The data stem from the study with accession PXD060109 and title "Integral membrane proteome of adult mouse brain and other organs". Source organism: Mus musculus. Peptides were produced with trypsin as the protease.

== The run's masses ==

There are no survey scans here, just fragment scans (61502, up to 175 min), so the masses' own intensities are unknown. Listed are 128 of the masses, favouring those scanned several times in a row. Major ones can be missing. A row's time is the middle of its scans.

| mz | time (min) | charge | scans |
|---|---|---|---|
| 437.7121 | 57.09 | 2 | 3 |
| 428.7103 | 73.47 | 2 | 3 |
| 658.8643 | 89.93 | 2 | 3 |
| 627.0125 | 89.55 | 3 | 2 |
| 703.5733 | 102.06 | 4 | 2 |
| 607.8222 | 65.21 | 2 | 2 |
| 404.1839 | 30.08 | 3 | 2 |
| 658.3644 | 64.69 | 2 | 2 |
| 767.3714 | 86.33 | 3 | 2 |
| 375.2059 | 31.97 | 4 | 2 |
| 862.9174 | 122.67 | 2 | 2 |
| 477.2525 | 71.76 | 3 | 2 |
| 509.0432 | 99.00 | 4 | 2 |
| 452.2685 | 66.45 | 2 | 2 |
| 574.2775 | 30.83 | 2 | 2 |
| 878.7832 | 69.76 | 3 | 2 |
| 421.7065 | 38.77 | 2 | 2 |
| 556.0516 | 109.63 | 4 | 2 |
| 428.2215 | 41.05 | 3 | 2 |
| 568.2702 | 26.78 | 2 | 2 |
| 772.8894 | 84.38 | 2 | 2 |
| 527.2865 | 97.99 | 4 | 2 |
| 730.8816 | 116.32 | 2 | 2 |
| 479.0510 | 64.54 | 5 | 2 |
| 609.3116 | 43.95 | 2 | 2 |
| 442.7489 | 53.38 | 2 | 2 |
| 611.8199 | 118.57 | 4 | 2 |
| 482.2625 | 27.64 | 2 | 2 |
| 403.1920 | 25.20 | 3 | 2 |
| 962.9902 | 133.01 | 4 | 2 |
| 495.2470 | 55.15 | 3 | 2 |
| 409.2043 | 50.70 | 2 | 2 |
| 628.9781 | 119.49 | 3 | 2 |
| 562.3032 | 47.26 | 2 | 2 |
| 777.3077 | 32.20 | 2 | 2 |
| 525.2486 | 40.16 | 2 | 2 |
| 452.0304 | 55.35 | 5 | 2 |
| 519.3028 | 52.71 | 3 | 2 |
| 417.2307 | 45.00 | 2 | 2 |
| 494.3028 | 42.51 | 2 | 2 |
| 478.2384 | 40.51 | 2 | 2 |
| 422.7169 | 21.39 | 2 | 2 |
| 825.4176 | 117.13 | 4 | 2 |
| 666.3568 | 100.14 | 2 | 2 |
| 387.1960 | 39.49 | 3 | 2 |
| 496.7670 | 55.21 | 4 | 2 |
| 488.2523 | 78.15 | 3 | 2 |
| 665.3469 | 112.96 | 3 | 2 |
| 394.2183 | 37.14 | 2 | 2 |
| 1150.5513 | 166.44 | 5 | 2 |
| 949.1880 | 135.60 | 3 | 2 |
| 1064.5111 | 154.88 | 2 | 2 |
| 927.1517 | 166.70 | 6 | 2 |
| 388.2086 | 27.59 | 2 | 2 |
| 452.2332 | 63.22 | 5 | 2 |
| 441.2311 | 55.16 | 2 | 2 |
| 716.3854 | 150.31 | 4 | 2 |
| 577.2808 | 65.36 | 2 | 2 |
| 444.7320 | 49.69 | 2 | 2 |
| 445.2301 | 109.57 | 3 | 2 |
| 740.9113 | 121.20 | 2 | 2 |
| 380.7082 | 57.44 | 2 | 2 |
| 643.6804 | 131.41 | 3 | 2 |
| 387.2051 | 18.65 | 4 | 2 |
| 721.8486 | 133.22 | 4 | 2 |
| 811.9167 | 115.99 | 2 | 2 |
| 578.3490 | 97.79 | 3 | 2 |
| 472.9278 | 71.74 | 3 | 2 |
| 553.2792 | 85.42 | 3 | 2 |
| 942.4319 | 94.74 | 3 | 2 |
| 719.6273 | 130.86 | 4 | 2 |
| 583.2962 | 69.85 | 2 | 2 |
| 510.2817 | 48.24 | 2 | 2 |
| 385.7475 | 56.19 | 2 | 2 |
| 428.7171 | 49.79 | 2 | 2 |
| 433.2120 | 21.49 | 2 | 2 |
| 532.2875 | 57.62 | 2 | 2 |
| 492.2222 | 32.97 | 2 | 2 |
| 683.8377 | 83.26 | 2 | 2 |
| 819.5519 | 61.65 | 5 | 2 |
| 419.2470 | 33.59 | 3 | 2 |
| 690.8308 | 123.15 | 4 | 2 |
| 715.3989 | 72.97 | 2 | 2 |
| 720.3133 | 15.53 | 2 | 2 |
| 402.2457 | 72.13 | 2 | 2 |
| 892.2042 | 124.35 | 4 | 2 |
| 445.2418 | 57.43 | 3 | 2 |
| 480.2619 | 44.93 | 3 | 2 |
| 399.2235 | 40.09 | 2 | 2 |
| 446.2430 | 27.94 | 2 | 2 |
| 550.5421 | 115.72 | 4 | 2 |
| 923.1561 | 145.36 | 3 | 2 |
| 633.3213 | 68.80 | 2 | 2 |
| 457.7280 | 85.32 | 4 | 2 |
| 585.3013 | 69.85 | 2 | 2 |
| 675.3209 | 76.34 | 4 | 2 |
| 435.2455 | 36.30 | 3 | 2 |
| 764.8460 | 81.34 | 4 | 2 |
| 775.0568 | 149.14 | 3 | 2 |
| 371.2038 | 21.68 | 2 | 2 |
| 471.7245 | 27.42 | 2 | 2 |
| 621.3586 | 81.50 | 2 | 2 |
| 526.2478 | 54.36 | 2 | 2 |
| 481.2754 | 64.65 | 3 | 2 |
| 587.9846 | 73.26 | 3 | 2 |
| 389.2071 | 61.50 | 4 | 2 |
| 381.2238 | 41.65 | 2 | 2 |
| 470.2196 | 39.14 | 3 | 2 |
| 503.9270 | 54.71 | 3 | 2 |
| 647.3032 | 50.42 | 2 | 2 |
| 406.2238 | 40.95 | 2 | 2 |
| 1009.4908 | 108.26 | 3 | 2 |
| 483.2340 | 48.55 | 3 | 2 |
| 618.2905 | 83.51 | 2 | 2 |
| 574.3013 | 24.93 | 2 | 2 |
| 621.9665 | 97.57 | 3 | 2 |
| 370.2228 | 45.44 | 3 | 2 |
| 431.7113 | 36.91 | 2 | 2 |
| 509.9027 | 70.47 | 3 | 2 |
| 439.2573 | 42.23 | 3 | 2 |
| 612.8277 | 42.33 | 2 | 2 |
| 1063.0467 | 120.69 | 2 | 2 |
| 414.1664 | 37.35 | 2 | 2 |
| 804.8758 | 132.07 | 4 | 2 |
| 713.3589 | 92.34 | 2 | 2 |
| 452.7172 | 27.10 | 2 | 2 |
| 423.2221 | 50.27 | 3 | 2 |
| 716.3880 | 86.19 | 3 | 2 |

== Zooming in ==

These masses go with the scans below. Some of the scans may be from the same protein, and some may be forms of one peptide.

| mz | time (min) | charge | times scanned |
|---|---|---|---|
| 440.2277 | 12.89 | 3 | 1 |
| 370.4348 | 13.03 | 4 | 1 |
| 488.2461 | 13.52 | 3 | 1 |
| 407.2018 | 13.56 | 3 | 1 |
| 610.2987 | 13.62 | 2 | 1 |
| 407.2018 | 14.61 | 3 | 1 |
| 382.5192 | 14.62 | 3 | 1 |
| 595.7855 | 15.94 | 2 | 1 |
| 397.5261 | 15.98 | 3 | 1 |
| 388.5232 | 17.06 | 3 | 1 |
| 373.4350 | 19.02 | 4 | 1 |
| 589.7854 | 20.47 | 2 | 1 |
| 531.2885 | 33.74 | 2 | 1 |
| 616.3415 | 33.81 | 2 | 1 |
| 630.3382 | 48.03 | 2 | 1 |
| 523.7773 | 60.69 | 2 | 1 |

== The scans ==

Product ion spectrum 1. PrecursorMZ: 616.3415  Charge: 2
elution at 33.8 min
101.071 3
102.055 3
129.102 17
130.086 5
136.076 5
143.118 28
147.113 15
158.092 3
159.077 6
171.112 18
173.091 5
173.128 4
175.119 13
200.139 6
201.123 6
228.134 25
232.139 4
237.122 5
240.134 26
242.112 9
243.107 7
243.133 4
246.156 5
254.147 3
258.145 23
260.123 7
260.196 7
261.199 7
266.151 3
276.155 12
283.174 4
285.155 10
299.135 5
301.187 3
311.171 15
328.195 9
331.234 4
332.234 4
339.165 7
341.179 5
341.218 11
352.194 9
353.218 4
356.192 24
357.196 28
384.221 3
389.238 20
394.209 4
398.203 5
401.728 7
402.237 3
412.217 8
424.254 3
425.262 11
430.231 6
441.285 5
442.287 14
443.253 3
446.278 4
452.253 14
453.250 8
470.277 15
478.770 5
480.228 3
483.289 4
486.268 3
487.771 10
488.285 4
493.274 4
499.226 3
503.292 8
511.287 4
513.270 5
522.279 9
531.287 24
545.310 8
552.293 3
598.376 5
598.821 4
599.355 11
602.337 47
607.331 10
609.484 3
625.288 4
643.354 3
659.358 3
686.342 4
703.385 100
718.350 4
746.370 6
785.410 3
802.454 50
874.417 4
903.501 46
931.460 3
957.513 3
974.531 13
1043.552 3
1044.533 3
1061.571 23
What each peak is:
m/z 101.071: immonium Q
m/z 143.118: a2
m/z 158.092: y1-NH3
m/z 159.077: internal-SA
m/z 171.112: b2
m/z 173.091: internal-AT
m/z 173.128: internal-LS-CO
m/z 175.119: y1
m/z 201.123: internal-LS
m/z 232.139: y2
m/z 240.134: b3-H2O
m/z 242.112: internal-SAT-H2O
m/z 243.107: internal-GGQ
m/z 258.145: b3
m/z 260.123: internal-SAT
m/z 311.171: b4-H2O
m/z 352.194: y7^2
m/z 401.728: y8^2
m/z 402.237: a5
m/z 412.217: b5-H2O
m/z 430.231: b5
m/z 443.253: y9-H2O^2
m/z 452.253: y9^2
m/z 478.770: y10-H2O^2
m/z 487.771: y10^2
m/z 488.285: y4
m/z 511.287: b6-H2O
m/z 522.279: y11-H2O^2
m/z 531.287: y11^2
m/z 545.310: y5
m/z 602.337: y6
m/z 607.331: precursor-H2O^2
m/z 703.385: y7
m/z 802.454: y8
m/z 903.501: y9
m/z 957.513: y10-NH3
m/z 974.531: y10
m/z 1043.552: y11-H2O
m/z 1044.533: y11-NH3
m/z 1061.571: y11
Sequence: GLSATVTGGQKGR
Match confidence: 99%
Runners-up: none

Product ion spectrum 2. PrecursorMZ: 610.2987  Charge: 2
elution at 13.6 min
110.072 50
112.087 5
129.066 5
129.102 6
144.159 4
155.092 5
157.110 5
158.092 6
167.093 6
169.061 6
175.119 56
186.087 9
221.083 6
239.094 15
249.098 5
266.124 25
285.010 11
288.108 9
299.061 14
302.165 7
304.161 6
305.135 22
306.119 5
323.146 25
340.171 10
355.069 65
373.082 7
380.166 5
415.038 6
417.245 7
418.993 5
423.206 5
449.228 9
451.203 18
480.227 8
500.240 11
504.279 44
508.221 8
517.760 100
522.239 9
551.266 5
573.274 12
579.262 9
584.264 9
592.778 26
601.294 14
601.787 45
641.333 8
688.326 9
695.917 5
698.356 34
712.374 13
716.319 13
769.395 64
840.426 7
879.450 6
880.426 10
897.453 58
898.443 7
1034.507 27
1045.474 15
What each peak is:
m/z 110.072: immonium H
m/z 112.087: immonium R-NH3
m/z 157.110: y1-H2O
m/z 158.092: a2
m/z 169.061: b2-NH3
m/z 175.119: y1
m/z 186.087: b2
m/z 266.124: internal-QH
m/z 304.161: y2
m/z 305.135: b3-H2O
m/z 306.119: b3-NH3
m/z 323.146: b3
m/z 417.245: y3
m/z 423.206: a4
m/z 449.228: y7^2
m/z 451.203: b4
m/z 504.279: y4
m/z 517.760: y8^2
m/z 522.239: b5
m/z 573.274: y9-NH3^2
m/z 601.294: precursor-H2O^2
m/z 601.787: precursor-NH3^2
m/z 688.326: a6
m/z 698.356: y5
m/z 716.319: b6
m/z 769.395: y6
m/z 879.450: y7-H2O
m/z 880.426: y7-NH3
m/z 897.453: y7
m/z 1034.507: y8
m/z 1045.474: b9
Sequence: GQHQAH[Carbamidomethyl]SLER
Match confidence: 75%
Runners-up: something unlisted (25%)

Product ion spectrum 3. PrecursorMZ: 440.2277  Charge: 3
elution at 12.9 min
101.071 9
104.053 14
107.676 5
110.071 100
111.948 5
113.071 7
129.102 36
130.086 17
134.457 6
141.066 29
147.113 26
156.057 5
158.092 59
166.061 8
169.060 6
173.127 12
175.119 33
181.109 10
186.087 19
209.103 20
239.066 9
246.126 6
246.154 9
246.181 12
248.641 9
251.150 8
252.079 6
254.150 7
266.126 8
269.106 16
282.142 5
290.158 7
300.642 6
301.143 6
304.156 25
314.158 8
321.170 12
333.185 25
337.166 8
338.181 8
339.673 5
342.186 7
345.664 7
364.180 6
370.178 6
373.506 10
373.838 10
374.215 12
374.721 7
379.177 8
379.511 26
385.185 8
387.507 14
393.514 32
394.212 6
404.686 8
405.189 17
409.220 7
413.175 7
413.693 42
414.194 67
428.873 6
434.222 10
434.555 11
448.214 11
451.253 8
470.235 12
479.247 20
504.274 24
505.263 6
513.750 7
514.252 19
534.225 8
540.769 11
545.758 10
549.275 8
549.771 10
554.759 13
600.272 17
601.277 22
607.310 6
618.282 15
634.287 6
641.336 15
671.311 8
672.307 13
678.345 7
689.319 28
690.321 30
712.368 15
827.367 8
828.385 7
What each peak is:
m/z 101.071: immonium Q
m/z 110.071: immonium H
m/z 158.092: y1-NH3
m/z 175.119: y1
m/z 304.156: y2
m/z 321.170: y5^2
m/z 338.181: internal-HSL
m/z 339.673: b6^2
m/z 342.186: b3
m/z 409.220: internal-AHSL
m/z 434.222: precursor-H2O^3
m/z 434.555: precursor-NH3^3
m/z 451.253: a4
m/z 479.247: b4
m/z 504.274: y4
m/z 607.310: b5
m/z 641.336: y5
m/z 678.345: b6
m/z 712.368: y6
Sequence: RGQHQAHSLER
Match confidence: 99%
Runners-up: none

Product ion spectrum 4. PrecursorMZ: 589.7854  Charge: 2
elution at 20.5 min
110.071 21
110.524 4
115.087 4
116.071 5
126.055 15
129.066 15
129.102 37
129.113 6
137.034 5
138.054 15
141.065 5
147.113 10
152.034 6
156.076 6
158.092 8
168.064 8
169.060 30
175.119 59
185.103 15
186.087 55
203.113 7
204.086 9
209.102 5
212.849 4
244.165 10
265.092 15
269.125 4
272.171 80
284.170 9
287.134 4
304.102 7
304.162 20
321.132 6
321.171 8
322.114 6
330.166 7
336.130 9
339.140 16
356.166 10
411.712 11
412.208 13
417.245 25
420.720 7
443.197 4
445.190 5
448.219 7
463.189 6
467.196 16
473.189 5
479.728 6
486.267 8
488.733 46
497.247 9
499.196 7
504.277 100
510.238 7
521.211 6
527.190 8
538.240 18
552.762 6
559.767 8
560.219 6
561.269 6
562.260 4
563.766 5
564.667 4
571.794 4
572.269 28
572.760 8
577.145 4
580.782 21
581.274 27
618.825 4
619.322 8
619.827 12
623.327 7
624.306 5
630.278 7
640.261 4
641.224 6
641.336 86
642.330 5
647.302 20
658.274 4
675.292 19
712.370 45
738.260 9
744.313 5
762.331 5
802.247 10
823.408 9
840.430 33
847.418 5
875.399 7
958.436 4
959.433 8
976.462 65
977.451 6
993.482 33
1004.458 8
Relative to scan 3, the neutral mass is about 140.11 Da lighter. Shared peaks include that scan's y1, y2, y4, y5, y5^2 and y6. Shifted by that mass: that scan's b4 to 339.140 (b3 here), b5 to 467.196 (b4 here), b6 to 538.240 (b5 here).
What each peak is:
m/z 110.071: immonium H
m/z 129.113: immonium R
m/z 158.092: a2
m/z 169.060: b2-NH3
m/z 175.119: y1
m/z 186.087: b2
m/z 209.102: internal-AH
m/z 287.134: y2-NH3
m/z 304.162: y2
m/z 321.132: b3-H2O
m/z 321.171: y5^2
m/z 322.114: b3-NH3
m/z 330.166: internal-SLE
m/z 339.140: b3
m/z 411.712: y7-H2O^2
m/z 412.208: y7-NH3^2
m/z 417.245: y3
m/z 420.720: y7^2
m/z 467.196: b4
m/z 486.267: y4-H2O
m/z 488.733: y8-NH3^2
m/z 497.247: y8^2
m/z 504.277: y4
m/z 510.238: a5
m/z 521.211: b5-NH3
m/z 538.240: b5
m/z 552.762: y9-NH3^2
m/z 561.269: y9^2
m/z 580.782: precursor-H2O^2
m/z 581.274: precursor-NH3^2
m/z 623.327: y5-H2O
m/z 624.306: y5-NH3
m/z 641.336: y5
m/z 647.302: a6
m/z 658.274: b6-NH3
m/z 675.292: b6
m/z 712.370: y6
m/z 744.313: b7-H2O
m/z 762.331: b7
m/z 823.408: y7-NH3
m/z 840.430: y7
m/z 847.418: a8
m/z 875.399: b8
m/z 976.462: y8-NH3
m/z 993.482: y8
m/z 1004.458: b9
Sequence: GQH[Oxidation]QAHSLER
Match confidence: 90%
Runners-up: none

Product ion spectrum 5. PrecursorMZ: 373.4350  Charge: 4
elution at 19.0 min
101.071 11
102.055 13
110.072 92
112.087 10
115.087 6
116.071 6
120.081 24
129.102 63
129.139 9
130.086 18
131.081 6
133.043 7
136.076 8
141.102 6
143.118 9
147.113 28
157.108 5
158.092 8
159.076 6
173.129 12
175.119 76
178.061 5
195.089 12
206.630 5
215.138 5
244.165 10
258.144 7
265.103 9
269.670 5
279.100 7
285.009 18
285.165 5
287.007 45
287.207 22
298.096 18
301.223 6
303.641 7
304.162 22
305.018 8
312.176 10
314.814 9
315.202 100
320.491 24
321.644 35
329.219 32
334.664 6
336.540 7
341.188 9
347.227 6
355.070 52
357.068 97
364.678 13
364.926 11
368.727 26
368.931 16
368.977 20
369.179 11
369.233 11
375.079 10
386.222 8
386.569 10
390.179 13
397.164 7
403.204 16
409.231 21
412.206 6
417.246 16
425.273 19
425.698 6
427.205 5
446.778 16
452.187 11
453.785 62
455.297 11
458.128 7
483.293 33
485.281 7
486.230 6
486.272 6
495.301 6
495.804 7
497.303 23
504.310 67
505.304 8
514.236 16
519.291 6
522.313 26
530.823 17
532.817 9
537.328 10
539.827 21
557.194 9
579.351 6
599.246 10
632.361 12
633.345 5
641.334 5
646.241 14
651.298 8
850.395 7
Compared with scan 3, the neutral mass is about 172.05 Da heavier. The peaks in common include that scan's y1, y2 and y5. Moved by the same mass, divided by the ion's charge: that scan's b3 to 514.236 (b5 here), b4 to 651.298 (b6 here), b6 to 850.395 (b8 here), b6^2 to 425.698 (b8^2 here).
What each peak is:
m/z 101.071: immonium Q
m/z 102.055: immonium E
m/z 110.072: immonium H
m/z 112.087: immonium R-NH3
m/z 157.108: y1-H2O
m/z 158.092: y1-NH3
m/z 175.119: y1
m/z 304.162: y2
m/z 368.931: precursor-H2O^4
m/z 369.179: precursor-NH3^4
m/z 390.179: b7^2
m/z 412.206: y7-NH3^2
m/z 417.246: y3
m/z 425.698: b8^2
m/z 486.272: y4-H2O
m/z 514.236: b5
m/z 641.334: y5
m/z 651.298: b6
m/z 850.395: b8
Sequence: [Formyl]-GSRGQHQAHSLER
Match confidence: 50%
Runners-up: GS[Formyl]RGQHQAHSLER (15%); something unlisted (35%)
Too few site-determining ions to place the modification firmly.

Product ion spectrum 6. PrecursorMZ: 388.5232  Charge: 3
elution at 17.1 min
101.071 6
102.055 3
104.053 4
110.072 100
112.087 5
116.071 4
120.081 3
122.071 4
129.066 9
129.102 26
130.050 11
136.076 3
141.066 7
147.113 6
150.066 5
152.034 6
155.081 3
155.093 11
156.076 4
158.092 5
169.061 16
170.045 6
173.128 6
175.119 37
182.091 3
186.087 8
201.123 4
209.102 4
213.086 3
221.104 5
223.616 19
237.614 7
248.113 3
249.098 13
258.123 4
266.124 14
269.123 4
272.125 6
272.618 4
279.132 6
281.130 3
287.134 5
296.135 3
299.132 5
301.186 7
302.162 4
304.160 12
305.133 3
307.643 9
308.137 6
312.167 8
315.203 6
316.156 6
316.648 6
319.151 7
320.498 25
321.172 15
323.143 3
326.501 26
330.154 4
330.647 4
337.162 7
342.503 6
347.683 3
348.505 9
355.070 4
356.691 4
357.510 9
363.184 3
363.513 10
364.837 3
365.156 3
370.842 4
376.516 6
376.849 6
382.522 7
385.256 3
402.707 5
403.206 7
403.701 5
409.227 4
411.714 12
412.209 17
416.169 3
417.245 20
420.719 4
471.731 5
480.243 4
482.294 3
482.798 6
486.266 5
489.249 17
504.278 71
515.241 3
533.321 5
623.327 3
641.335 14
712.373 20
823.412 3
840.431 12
Relative to scan 4, this peptide measures about 15.01 Da lighter. The peaks in common include scan 4's y2, y3, y4, y5, y5^2, y6, y7 and y7^2.
What each peak is:
m/z 101.071: immonium Q
m/z 102.055: immonium E
m/z 110.072: immonium H
m/z 112.087: immonium R-NH3
m/z 158.092: y1-NH3
m/z 169.061: b2-H2O
m/z 170.045: b2-NH3
m/z 173.128: internal-SL-CO
m/z 175.119: y1
m/z 201.123: internal-SL
m/z 209.102: internal-AH
m/z 266.124: internal-HQ
m/z 287.134: y2-NH3
m/z 296.135: a3
m/z 304.160: y2
m/z 312.167: y5-H2O^2
m/z 321.172: y5^2
m/z 326.501: y8^3
m/z 330.647: b6^2
m/z 337.162: internal-HQA
m/z 347.683: y6-H2O^2
m/z 356.691: y6^2
m/z 365.156: b7-H2O^2
m/z 382.522: precursor-H2O^3
m/z 411.714: y7-H2O^2
m/z 412.209: y7-NH3^2
m/z 417.245: y3
m/z 420.719: y7^2
m/z 480.243: y8-H2O^2
m/z 486.266: y4-H2O
m/z 489.249: y8^2
m/z 504.278: y4
m/z 623.327: y5-H2O
m/z 641.335: y5
m/z 712.373: y6
m/z 823.412: y7-NH3
m/z 840.431: y7
Sequence: GQ[Deamidated]HQAHSLER
Match confidence: 65%
Runners-up: GQHQAHSLER at M+1 (25%)
The 1 Da shift has two readings: isotope or deamidation.

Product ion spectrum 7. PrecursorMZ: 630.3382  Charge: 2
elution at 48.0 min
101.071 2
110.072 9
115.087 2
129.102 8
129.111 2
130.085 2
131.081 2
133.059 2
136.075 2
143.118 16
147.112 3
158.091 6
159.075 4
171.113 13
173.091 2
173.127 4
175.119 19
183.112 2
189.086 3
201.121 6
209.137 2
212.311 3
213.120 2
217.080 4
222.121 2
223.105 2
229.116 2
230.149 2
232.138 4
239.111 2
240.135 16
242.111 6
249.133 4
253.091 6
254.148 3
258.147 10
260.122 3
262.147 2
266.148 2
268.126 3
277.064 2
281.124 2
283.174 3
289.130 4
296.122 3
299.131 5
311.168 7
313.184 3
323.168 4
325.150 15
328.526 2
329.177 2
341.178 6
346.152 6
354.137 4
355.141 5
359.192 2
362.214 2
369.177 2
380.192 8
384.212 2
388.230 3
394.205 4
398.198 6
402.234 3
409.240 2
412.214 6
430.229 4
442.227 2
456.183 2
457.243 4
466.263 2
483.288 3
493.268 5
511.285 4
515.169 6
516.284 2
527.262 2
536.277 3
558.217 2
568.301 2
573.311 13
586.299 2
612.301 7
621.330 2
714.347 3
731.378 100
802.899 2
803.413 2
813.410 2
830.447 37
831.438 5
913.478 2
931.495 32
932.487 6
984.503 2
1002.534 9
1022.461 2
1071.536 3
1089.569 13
Compared with scan 1, the neutral mass is about 27.99 Da heavier. Recurring here: that scan's b2, b3, b5, y1 and y2. Shifted by that mass: that scan's y4 to 516.284, y5 to 573.311, y7 to 731.378, y8 to 830.447, y9 to 931.495.
What each peak is:
m/z 101.071: immonium Q
m/z 131.081: internal-SA-CO
m/z 143.118: a2
m/z 158.091: y1-NH3
m/z 159.075: internal-SA
m/z 171.113: b2
m/z 173.091: internal-AT
m/z 173.127: internal-LS-CO
m/z 175.119: y1
m/z 183.112: internal-LS-H2O
m/z 201.121: internal-LS
m/z 230.149: a3
m/z 232.138: y2
m/z 240.135: b3-H2O
m/z 258.147: b3
m/z 260.122: internal-SAT
m/z 311.168: b4-H2O
m/z 329.177: b4
m/z 359.192: internal-SATV
m/z 388.230: y3
m/z 402.234: a5
m/z 412.214: b5-H2O
m/z 430.229: b5
m/z 457.243: y9-H2O^2
m/z 511.285: b6-H2O
m/z 516.284: y4
m/z 536.277: y11-H2O^2
m/z 573.311: y5
m/z 621.330: precursor-H2O^2
m/z 714.347: y7-NH3
m/z 731.378: y7
m/z 830.447: y8
m/z 913.478: y9-H2O
m/z 931.495: y9
m/z 1002.534: y10
m/z 1089.569: y11
Sequence: GLSATVTGGQK[Formyl]GR
Match confidence: 90%
Runners-up: none

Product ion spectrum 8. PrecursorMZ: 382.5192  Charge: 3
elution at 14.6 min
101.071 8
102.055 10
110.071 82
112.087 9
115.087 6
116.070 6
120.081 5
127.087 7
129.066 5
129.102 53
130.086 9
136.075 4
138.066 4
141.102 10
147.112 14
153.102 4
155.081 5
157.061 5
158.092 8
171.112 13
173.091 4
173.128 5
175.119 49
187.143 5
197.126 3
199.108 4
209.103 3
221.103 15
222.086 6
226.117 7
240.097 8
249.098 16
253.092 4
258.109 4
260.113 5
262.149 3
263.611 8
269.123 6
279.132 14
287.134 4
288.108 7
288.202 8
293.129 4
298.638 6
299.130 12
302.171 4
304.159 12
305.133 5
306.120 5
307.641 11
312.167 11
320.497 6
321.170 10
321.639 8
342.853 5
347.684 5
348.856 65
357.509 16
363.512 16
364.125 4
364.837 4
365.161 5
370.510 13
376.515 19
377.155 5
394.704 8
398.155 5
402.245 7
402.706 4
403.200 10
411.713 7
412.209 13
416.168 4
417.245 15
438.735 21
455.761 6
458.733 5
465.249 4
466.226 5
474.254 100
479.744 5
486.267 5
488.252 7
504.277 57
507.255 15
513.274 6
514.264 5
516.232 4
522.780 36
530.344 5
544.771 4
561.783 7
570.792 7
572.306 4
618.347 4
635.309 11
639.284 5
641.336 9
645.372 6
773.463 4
What each peak is:
m/z 101.071: immonium Q
m/z 102.055: immonium E
m/z 110.071: immonium H
m/z 112.087: immonium R-NH3
m/z 158.092: y1-NH3
m/z 175.119: y1
m/z 287.134: y2-NH3
m/z 288.108: b3-H2O
m/z 304.159: y2
m/z 306.120: b3
m/z 312.167: y5-H2O^2
m/z 321.170: y5^2
m/z 321.639: b6^2
m/z 347.684: y6-H2O^2
m/z 363.512: y9^3
m/z 365.161: b7^2
m/z 376.515: precursor-H2O^3
m/z 377.155: internal-Q[Ammonia-loss]HQ
m/z 411.713: y7-H2O^2
m/z 412.209: y7-NH3^2
m/z 416.168: b4-H2O
m/z 417.245: y3
m/z 486.267: y4-H2O
m/z 504.277: y4
m/z 544.771: y9^2
m/z 641.336: y5
Sequence: GQ[Ammonia-loss]HQAHSLER
Match confidence: 40%
Runners-up: GQHQ[Ammonia-loss]AHSLER (30%); something unlisted (30%)
Too few site-determining ions to place the modification firmly.

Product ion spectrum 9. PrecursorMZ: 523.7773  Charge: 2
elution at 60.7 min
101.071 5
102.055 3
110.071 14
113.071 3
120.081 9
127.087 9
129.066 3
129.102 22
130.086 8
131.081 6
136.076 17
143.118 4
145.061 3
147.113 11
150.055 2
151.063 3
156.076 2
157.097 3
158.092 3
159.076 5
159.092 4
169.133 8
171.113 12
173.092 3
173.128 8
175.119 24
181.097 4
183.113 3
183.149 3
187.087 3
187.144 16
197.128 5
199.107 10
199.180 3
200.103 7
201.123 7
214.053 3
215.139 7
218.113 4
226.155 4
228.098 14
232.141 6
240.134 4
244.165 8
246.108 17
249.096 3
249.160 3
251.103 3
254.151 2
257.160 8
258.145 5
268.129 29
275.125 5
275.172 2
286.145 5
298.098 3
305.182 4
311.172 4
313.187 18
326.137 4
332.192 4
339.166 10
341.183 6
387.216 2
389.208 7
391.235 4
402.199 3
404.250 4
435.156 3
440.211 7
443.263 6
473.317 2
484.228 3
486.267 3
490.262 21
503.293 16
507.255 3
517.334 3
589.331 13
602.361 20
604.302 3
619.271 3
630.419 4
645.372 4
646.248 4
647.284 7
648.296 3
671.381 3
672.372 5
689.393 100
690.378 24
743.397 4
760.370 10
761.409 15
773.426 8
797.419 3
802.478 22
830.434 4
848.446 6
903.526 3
What each peak is:
m/z 101.071: immonium Q
m/z 129.102: y1-H2O
m/z 130.086: y1-NH3
m/z 147.113: y1
m/z 171.113: a2
m/z 181.097: b2-H2O
m/z 199.107: b2
m/z 257.160: y2-H2O
m/z 258.145: a3
m/z 268.129: b3-H2O
m/z 275.172: y2
m/z 332.192: y3
m/z 339.166: b4-H2O
m/z 389.208: y4
m/z 440.211: b5-H2O
m/z 490.262: y5
m/z 589.331: y6
m/z 672.372: y7-H2O
m/z 690.378: y7
m/z 743.397: y8-H2O
m/z 761.409: y8
m/z 830.434: y9-H2O
m/z 848.446: y9
Sequence: [Formyl]-GLSATVTGGQK
Match confidence: 85%
Runners-up: something unlisted (15%)

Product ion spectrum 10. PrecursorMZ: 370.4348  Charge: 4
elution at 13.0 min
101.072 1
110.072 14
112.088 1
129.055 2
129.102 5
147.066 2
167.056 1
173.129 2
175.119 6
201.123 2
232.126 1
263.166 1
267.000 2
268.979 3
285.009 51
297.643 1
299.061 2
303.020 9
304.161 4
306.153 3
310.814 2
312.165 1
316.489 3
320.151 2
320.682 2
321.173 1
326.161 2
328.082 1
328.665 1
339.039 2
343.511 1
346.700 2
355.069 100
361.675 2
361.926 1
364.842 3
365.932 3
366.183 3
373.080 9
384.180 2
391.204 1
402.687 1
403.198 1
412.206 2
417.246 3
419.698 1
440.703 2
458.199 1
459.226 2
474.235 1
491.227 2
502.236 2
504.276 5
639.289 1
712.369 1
What each peak is:
m/z 101.072: immonium Q
m/z 110.072: immonium H
m/z 112.088: immonium R-NH3
m/z 175.119: y1
m/z 304.161: y2
m/z 312.165: y5-H2O^2
m/z 320.151: b6^2
m/z 321.173: y5^2
m/z 365.932: precursor-H2O^4
m/z 366.183: precursor-NH3^4
m/z 384.180: b7^2
m/z 412.206: y7-NH3^2
m/z 417.246: y3
m/z 419.698: b8^2
m/z 504.276: y4
m/z 639.289: b6
m/z 712.369: y6
Sequence: GSRGQH[Oxidation]QAHSLER
Match confidence: 35%
Runners-up: something unlisted (65%)

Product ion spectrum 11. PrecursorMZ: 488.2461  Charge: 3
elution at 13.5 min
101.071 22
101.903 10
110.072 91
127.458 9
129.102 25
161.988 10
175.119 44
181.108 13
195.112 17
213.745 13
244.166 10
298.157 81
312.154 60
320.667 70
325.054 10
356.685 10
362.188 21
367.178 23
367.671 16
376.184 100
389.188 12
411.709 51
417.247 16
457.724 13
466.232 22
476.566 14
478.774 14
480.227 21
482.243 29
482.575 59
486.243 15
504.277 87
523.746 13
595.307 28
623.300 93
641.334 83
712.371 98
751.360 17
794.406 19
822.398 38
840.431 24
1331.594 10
Compared with scan 3, the neutral mass is about 144.06 Da heavier. Shared peaks include scan 3's y1, y4, y5 and y6. Shifted by that mass: that scan's b3 to 486.243 (b5 here), b4 to 623.300 (b6 here), b5 to 751.360 (b7 here), b6 to 822.398 (b8 here).
What each peak is:
m/z 101.071: immonium Q
m/z 110.072: immonium H
m/z 175.119: y1
m/z 312.154: b6^2
m/z 356.685: y6^2
m/z 367.178: b7-H2O^2
m/z 367.671: b7-NH3^2
m/z 376.184: b7^2
m/z 417.247: y3
m/z 480.227: b9^2
m/z 482.243: precursor-H2O^3
m/z 482.575: precursor-NH3^3
m/z 486.243: b5
m/z 504.277: y4
m/z 523.746: b10^2
m/z 595.307: a6
m/z 623.300: b6
m/z 641.334: y5
m/z 712.371: y6
m/z 751.360: b7
m/z 794.406: a8
m/z 822.398: b8
m/z 840.431: y7
Sequence: GSRGQHQAHSLER
Match confidence: 99%
Runners-up: none

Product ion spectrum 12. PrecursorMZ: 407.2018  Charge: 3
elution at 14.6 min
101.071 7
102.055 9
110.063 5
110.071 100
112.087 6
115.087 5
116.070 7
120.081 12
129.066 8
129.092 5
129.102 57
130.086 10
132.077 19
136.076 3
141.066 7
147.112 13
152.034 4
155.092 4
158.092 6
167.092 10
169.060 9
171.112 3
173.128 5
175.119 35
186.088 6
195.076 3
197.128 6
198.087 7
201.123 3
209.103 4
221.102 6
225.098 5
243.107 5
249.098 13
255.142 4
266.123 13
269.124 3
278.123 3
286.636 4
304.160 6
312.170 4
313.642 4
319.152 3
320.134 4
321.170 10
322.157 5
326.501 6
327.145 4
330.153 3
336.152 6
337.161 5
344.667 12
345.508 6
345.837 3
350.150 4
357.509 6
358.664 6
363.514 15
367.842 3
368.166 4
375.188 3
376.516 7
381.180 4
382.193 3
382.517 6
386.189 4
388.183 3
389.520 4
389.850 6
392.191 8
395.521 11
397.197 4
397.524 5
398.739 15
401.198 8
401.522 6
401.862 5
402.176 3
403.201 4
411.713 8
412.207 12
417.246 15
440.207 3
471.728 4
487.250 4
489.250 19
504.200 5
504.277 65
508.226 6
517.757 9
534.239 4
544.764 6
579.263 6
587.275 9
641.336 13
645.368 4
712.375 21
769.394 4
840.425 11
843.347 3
What each peak is:
m/z 101.071: immonium Q
m/z 102.055: immonium E
m/z 110.071: immonium H
m/z 112.087: immonium R-NH3
m/z 158.092: a2
m/z 169.060: b2-NH3
m/z 173.128: internal-SL-CO
m/z 175.119: y1
m/z 186.088: b2
m/z 201.123: internal-SL
m/z 209.103: internal-AH
m/z 225.098: internal-HS
m/z 304.160: y2
m/z 312.170: y5-H2O^2
m/z 321.170: y5^2
m/z 337.161: internal-QAH
m/z 345.508: y8^3
m/z 350.150: b6-NH3^2
m/z 358.664: b6^2
m/z 401.198: precursor-H2O^3
m/z 401.522: precursor-NH3^3
m/z 402.176: b7^2
m/z 411.713: y7-H2O^2
m/z 412.207: y7-NH3^2
m/z 417.246: y3
m/z 487.250: y4-NH3
m/z 504.277: y4
m/z 508.226: b4
m/z 517.757: y8^2
m/z 579.263: b5
m/z 641.336: y5
m/z 712.375: y6
m/z 840.425: y7
Sequence: GQH[Carbamidomethyl]QAHSLER
Match confidence: 35%
Runners-up: [Carbamidomethyl]-GQHQAHSLER (35%); something unlisted (30%)
Too few site-determining ions to place the modification firmly.

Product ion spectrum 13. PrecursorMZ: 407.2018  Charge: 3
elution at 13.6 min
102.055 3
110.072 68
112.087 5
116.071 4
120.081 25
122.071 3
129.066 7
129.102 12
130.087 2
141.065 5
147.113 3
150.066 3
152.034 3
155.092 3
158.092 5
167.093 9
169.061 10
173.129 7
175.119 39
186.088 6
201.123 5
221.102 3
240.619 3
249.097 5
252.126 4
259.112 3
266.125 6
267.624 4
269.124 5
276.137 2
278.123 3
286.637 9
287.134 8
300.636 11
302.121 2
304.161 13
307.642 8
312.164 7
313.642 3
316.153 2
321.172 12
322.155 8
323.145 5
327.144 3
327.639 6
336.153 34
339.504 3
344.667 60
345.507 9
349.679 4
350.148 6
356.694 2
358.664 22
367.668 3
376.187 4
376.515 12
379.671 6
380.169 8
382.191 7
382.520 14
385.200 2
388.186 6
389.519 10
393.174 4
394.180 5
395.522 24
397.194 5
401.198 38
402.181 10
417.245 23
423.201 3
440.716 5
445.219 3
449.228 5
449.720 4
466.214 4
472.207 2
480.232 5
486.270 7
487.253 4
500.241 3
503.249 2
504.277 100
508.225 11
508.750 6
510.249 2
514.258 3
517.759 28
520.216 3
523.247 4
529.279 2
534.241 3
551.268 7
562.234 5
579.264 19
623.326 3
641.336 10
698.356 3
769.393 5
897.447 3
What each peak is: none
Sequence: unassigned

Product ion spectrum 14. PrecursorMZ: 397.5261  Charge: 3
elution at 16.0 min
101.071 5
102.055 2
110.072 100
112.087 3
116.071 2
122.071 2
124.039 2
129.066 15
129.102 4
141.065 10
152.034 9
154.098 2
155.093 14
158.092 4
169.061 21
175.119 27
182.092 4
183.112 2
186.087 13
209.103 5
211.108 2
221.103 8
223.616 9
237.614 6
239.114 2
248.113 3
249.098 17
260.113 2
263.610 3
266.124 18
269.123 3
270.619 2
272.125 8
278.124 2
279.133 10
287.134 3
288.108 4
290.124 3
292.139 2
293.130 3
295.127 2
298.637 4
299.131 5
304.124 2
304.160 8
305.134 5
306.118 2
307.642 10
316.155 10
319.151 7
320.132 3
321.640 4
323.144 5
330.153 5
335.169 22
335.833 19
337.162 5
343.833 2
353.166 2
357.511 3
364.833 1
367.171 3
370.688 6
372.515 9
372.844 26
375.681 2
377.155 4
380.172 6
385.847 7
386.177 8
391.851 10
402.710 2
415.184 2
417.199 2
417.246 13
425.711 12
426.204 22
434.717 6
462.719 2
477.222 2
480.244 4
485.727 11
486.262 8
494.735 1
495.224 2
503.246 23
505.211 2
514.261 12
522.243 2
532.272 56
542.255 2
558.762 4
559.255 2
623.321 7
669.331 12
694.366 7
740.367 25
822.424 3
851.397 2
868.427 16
Compared with scan 4, the neutral mass is about 12.00 Da heavier. The peaks in common include that scan's b2, y1, y2 and y3. Moved by the same mass, divided by the ion's charge: scan 4's y8^2 to 503.246.
What each peak is:
m/z 101.071: immonium Q
m/z 102.055: immonium E
m/z 110.072: immonium H
m/z 112.087: immonium R-NH3
m/z 158.092: a2
m/z 169.061: b2-NH3
m/z 175.119: y1
m/z 186.087: b2
m/z 209.103: internal-AH
m/z 266.124: internal-QH
m/z 287.134: y2-NH3
m/z 304.160: y2
m/z 305.134: b3-H2O
m/z 306.118: b3-NH3
m/z 321.640: b6-NH3^2
m/z 323.144: b3
m/z 330.153: b6^2
m/z 335.169: y5^2
m/z 335.833: y8^3
m/z 337.162: internal-HQA
m/z 370.688: y6^2
m/z 391.851: precursor-NH3^3
m/z 417.246: y3
m/z 425.711: y7-H2O^2
m/z 426.204: y7-NH3^2
m/z 434.717: y7^2
m/z 494.735: y8-NH3^2
m/z 503.246: y8^2
m/z 505.211: b5-NH3
m/z 514.261: y4-H2O
m/z 522.243: b5
m/z 532.272: y4
m/z 558.762: y9-NH3^2
m/z 669.331: y5
m/z 740.367: y6
m/z 851.397: y7-NH3
m/z 868.427: y7
Sequence: GQHQAHS[Formyl]LER
Match confidence: 90%
Runners-up: none

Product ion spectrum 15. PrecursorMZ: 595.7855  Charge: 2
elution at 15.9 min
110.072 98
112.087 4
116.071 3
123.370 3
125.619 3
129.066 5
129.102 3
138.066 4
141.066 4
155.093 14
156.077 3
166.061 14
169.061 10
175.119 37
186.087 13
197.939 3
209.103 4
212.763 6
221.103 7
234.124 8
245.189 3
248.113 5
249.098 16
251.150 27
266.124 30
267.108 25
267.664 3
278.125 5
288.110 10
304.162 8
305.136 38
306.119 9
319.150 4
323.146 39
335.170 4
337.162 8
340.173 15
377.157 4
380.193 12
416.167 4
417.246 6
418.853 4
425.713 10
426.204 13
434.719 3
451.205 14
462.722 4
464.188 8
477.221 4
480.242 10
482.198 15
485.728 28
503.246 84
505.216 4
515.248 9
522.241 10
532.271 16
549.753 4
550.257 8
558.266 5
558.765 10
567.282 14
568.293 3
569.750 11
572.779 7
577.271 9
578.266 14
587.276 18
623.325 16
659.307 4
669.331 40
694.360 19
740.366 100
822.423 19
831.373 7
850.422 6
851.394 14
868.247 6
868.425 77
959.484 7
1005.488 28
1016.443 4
Same neutral mass as scan 14, in a different charge state and at about the same time. Recurring here: that scan's y3, y4, y5, y5^2, y6, y7, y7^2 and y8^2.
What each peak is:
m/z 110.072: immonium H
m/z 112.087: immonium R-NH3
m/z 169.061: b2-NH3
m/z 175.119: y1
m/z 186.087: b2
m/z 209.103: internal-AH
m/z 266.124: internal-QH
m/z 304.162: y2
m/z 305.136: b3-H2O
m/z 306.119: b3-NH3
m/z 323.146: b3
m/z 335.170: y5^2
m/z 337.162: internal-HQA
m/z 417.246: y3
m/z 425.713: y7-H2O^2
m/z 426.204: y7-NH3^2
m/z 434.719: y7^2
m/z 451.205: b4
m/z 503.246: y8^2
m/z 505.216: b5-NH3
m/z 515.248: y4-NH3
m/z 522.241: b5
m/z 532.271: y4
m/z 558.266: y9-H2O^2
m/z 558.765: y9-NH3^2
m/z 567.282: y9^2
m/z 587.276: precursor-NH3^2
m/z 659.307: b6
m/z 669.331: y5
m/z 740.366: y6
m/z 850.422: y7-H2O
m/z 851.394: y7-NH3
m/z 868.425: y7
m/z 1005.488: y8
m/z 1016.443: b9
Sequence: GQHQAHS[Formyl]LER
Match confidence: 90%
Runners-up: none

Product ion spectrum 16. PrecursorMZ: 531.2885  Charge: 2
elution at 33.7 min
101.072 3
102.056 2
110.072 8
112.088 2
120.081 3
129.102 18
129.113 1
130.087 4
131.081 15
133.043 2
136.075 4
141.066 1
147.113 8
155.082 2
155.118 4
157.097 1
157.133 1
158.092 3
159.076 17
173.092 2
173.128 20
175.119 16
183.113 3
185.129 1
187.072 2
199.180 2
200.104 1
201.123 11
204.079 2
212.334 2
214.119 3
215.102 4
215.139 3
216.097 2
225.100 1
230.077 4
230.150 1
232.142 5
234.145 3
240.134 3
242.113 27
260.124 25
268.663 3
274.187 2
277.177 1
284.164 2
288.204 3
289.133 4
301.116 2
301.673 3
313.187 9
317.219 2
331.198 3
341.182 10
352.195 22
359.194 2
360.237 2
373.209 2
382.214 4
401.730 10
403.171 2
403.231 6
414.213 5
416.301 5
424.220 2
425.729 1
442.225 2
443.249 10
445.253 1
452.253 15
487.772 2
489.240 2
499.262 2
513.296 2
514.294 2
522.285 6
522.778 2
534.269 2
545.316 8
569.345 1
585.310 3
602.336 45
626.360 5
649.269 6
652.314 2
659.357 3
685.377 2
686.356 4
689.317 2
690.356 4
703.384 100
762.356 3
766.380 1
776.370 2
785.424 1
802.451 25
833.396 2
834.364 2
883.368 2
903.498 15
Compared with scan 1, the neutral mass is about 170.11 Da lighter. The peaks in common include that scan's y6, y7, y7^2, y8, y8^2, y9, y9^2 and y10^2. Moved by the same mass: that scan's b5 to 260.124 (b3 here).
What each peak is:
m/z 101.072: immonium Q
m/z 112.088: immonium R-NH3
m/z 129.113: immonium R
m/z 131.081: a2
m/z 141.066: b2-H2O
m/z 155.082: internal-AT-H2O
m/z 158.092: y1-NH3
m/z 159.076: b2
m/z 173.092: internal-AT
m/z 173.128: internal-TV-CO
m/z 175.119: y1
m/z 183.113: internal-TV-H2O
m/z 201.123: internal-TV
m/z 216.097: internal-TGG
m/z 232.142: y2
m/z 242.113: b3-H2O
m/z 260.124: b3
m/z 301.673: y6^2
m/z 331.198: a4
m/z 341.182: b4-H2O
m/z 352.195: y7^2
m/z 359.194: b4
m/z 360.237: y3
m/z 373.209: internal-ATVT
m/z 401.730: y8^2
m/z 442.225: b5-H2O
m/z 443.249: y9-H2O^2
m/z 452.253: y9^2
m/z 487.772: y10^2
m/z 522.285: precursor-H2O^2
m/z 522.778: precursor-NH3^2
m/z 545.316: y5
m/z 585.310: y6-NH3
m/z 602.336: y6
m/z 685.377: y7-H2O
m/z 686.356: y7-NH3
m/z 703.384: y7
m/z 785.424: y8-NH3
m/z 802.451: y8
m/z 903.498: y9
Sequence: SATVTGGQKGR
Match confidence: 99%
Runners-up: none

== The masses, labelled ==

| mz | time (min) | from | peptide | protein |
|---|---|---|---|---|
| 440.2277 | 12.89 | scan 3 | RGQHQAHSLER | Plp1 |
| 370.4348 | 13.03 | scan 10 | GSRGQH[Oxidation]QAHSLER (only a guess) | Plp1, if the peptide is right |
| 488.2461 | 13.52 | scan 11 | GSRGQHQAHSLER | Plp1 |
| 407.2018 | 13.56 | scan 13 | not assigned | - |
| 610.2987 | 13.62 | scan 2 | GQHQAH[Carbamidomethyl]SLER (uncertain) | Plp1, if the peptide is right |
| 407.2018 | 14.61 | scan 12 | GQH[Carbamidomethyl]QAHSLER (only a guess) | Plp1, if the peptide is right |
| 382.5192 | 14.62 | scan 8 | GQ[Ammonia-loss]HQAHSLER (only a guess) | Plp1, if the peptide is right |
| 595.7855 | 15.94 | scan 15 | GQHQAHS[Formyl]LER | Plp1 |
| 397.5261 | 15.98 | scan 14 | GQHQAHS[Formyl]LER | Plp1 |
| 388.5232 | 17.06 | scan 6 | GQ[Deamidated]HQAHSLER (uncertain) | Plp1 |
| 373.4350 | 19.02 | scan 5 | [Formyl]-GSRGQHQAHSLER (uncertain) | Plp1, if the peptide is right |
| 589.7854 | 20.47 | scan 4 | GQH[Oxidation]QAHSLER | Plp1 |
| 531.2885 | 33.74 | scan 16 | SATVTGGQKGR | Plp1 |
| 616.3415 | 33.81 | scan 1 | GLSATVTGGQKGR | Plp1 |
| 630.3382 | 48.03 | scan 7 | GLSATVTGGQK[Formyl]GR | Plp1 |
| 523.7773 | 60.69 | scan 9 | [Formyl]-GLSATVTGGQK | Plp1 |

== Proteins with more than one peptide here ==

- Scans 1, 3, 4, 6, 7, 9, 11, 14, 15 and 16: 6 peptides of Myelin proteolipid protein (Plp1, P60202). These scans cover residues 112-137 of its 277 residues. Scans 2, 5, 8, 10 and 12 may belong here too.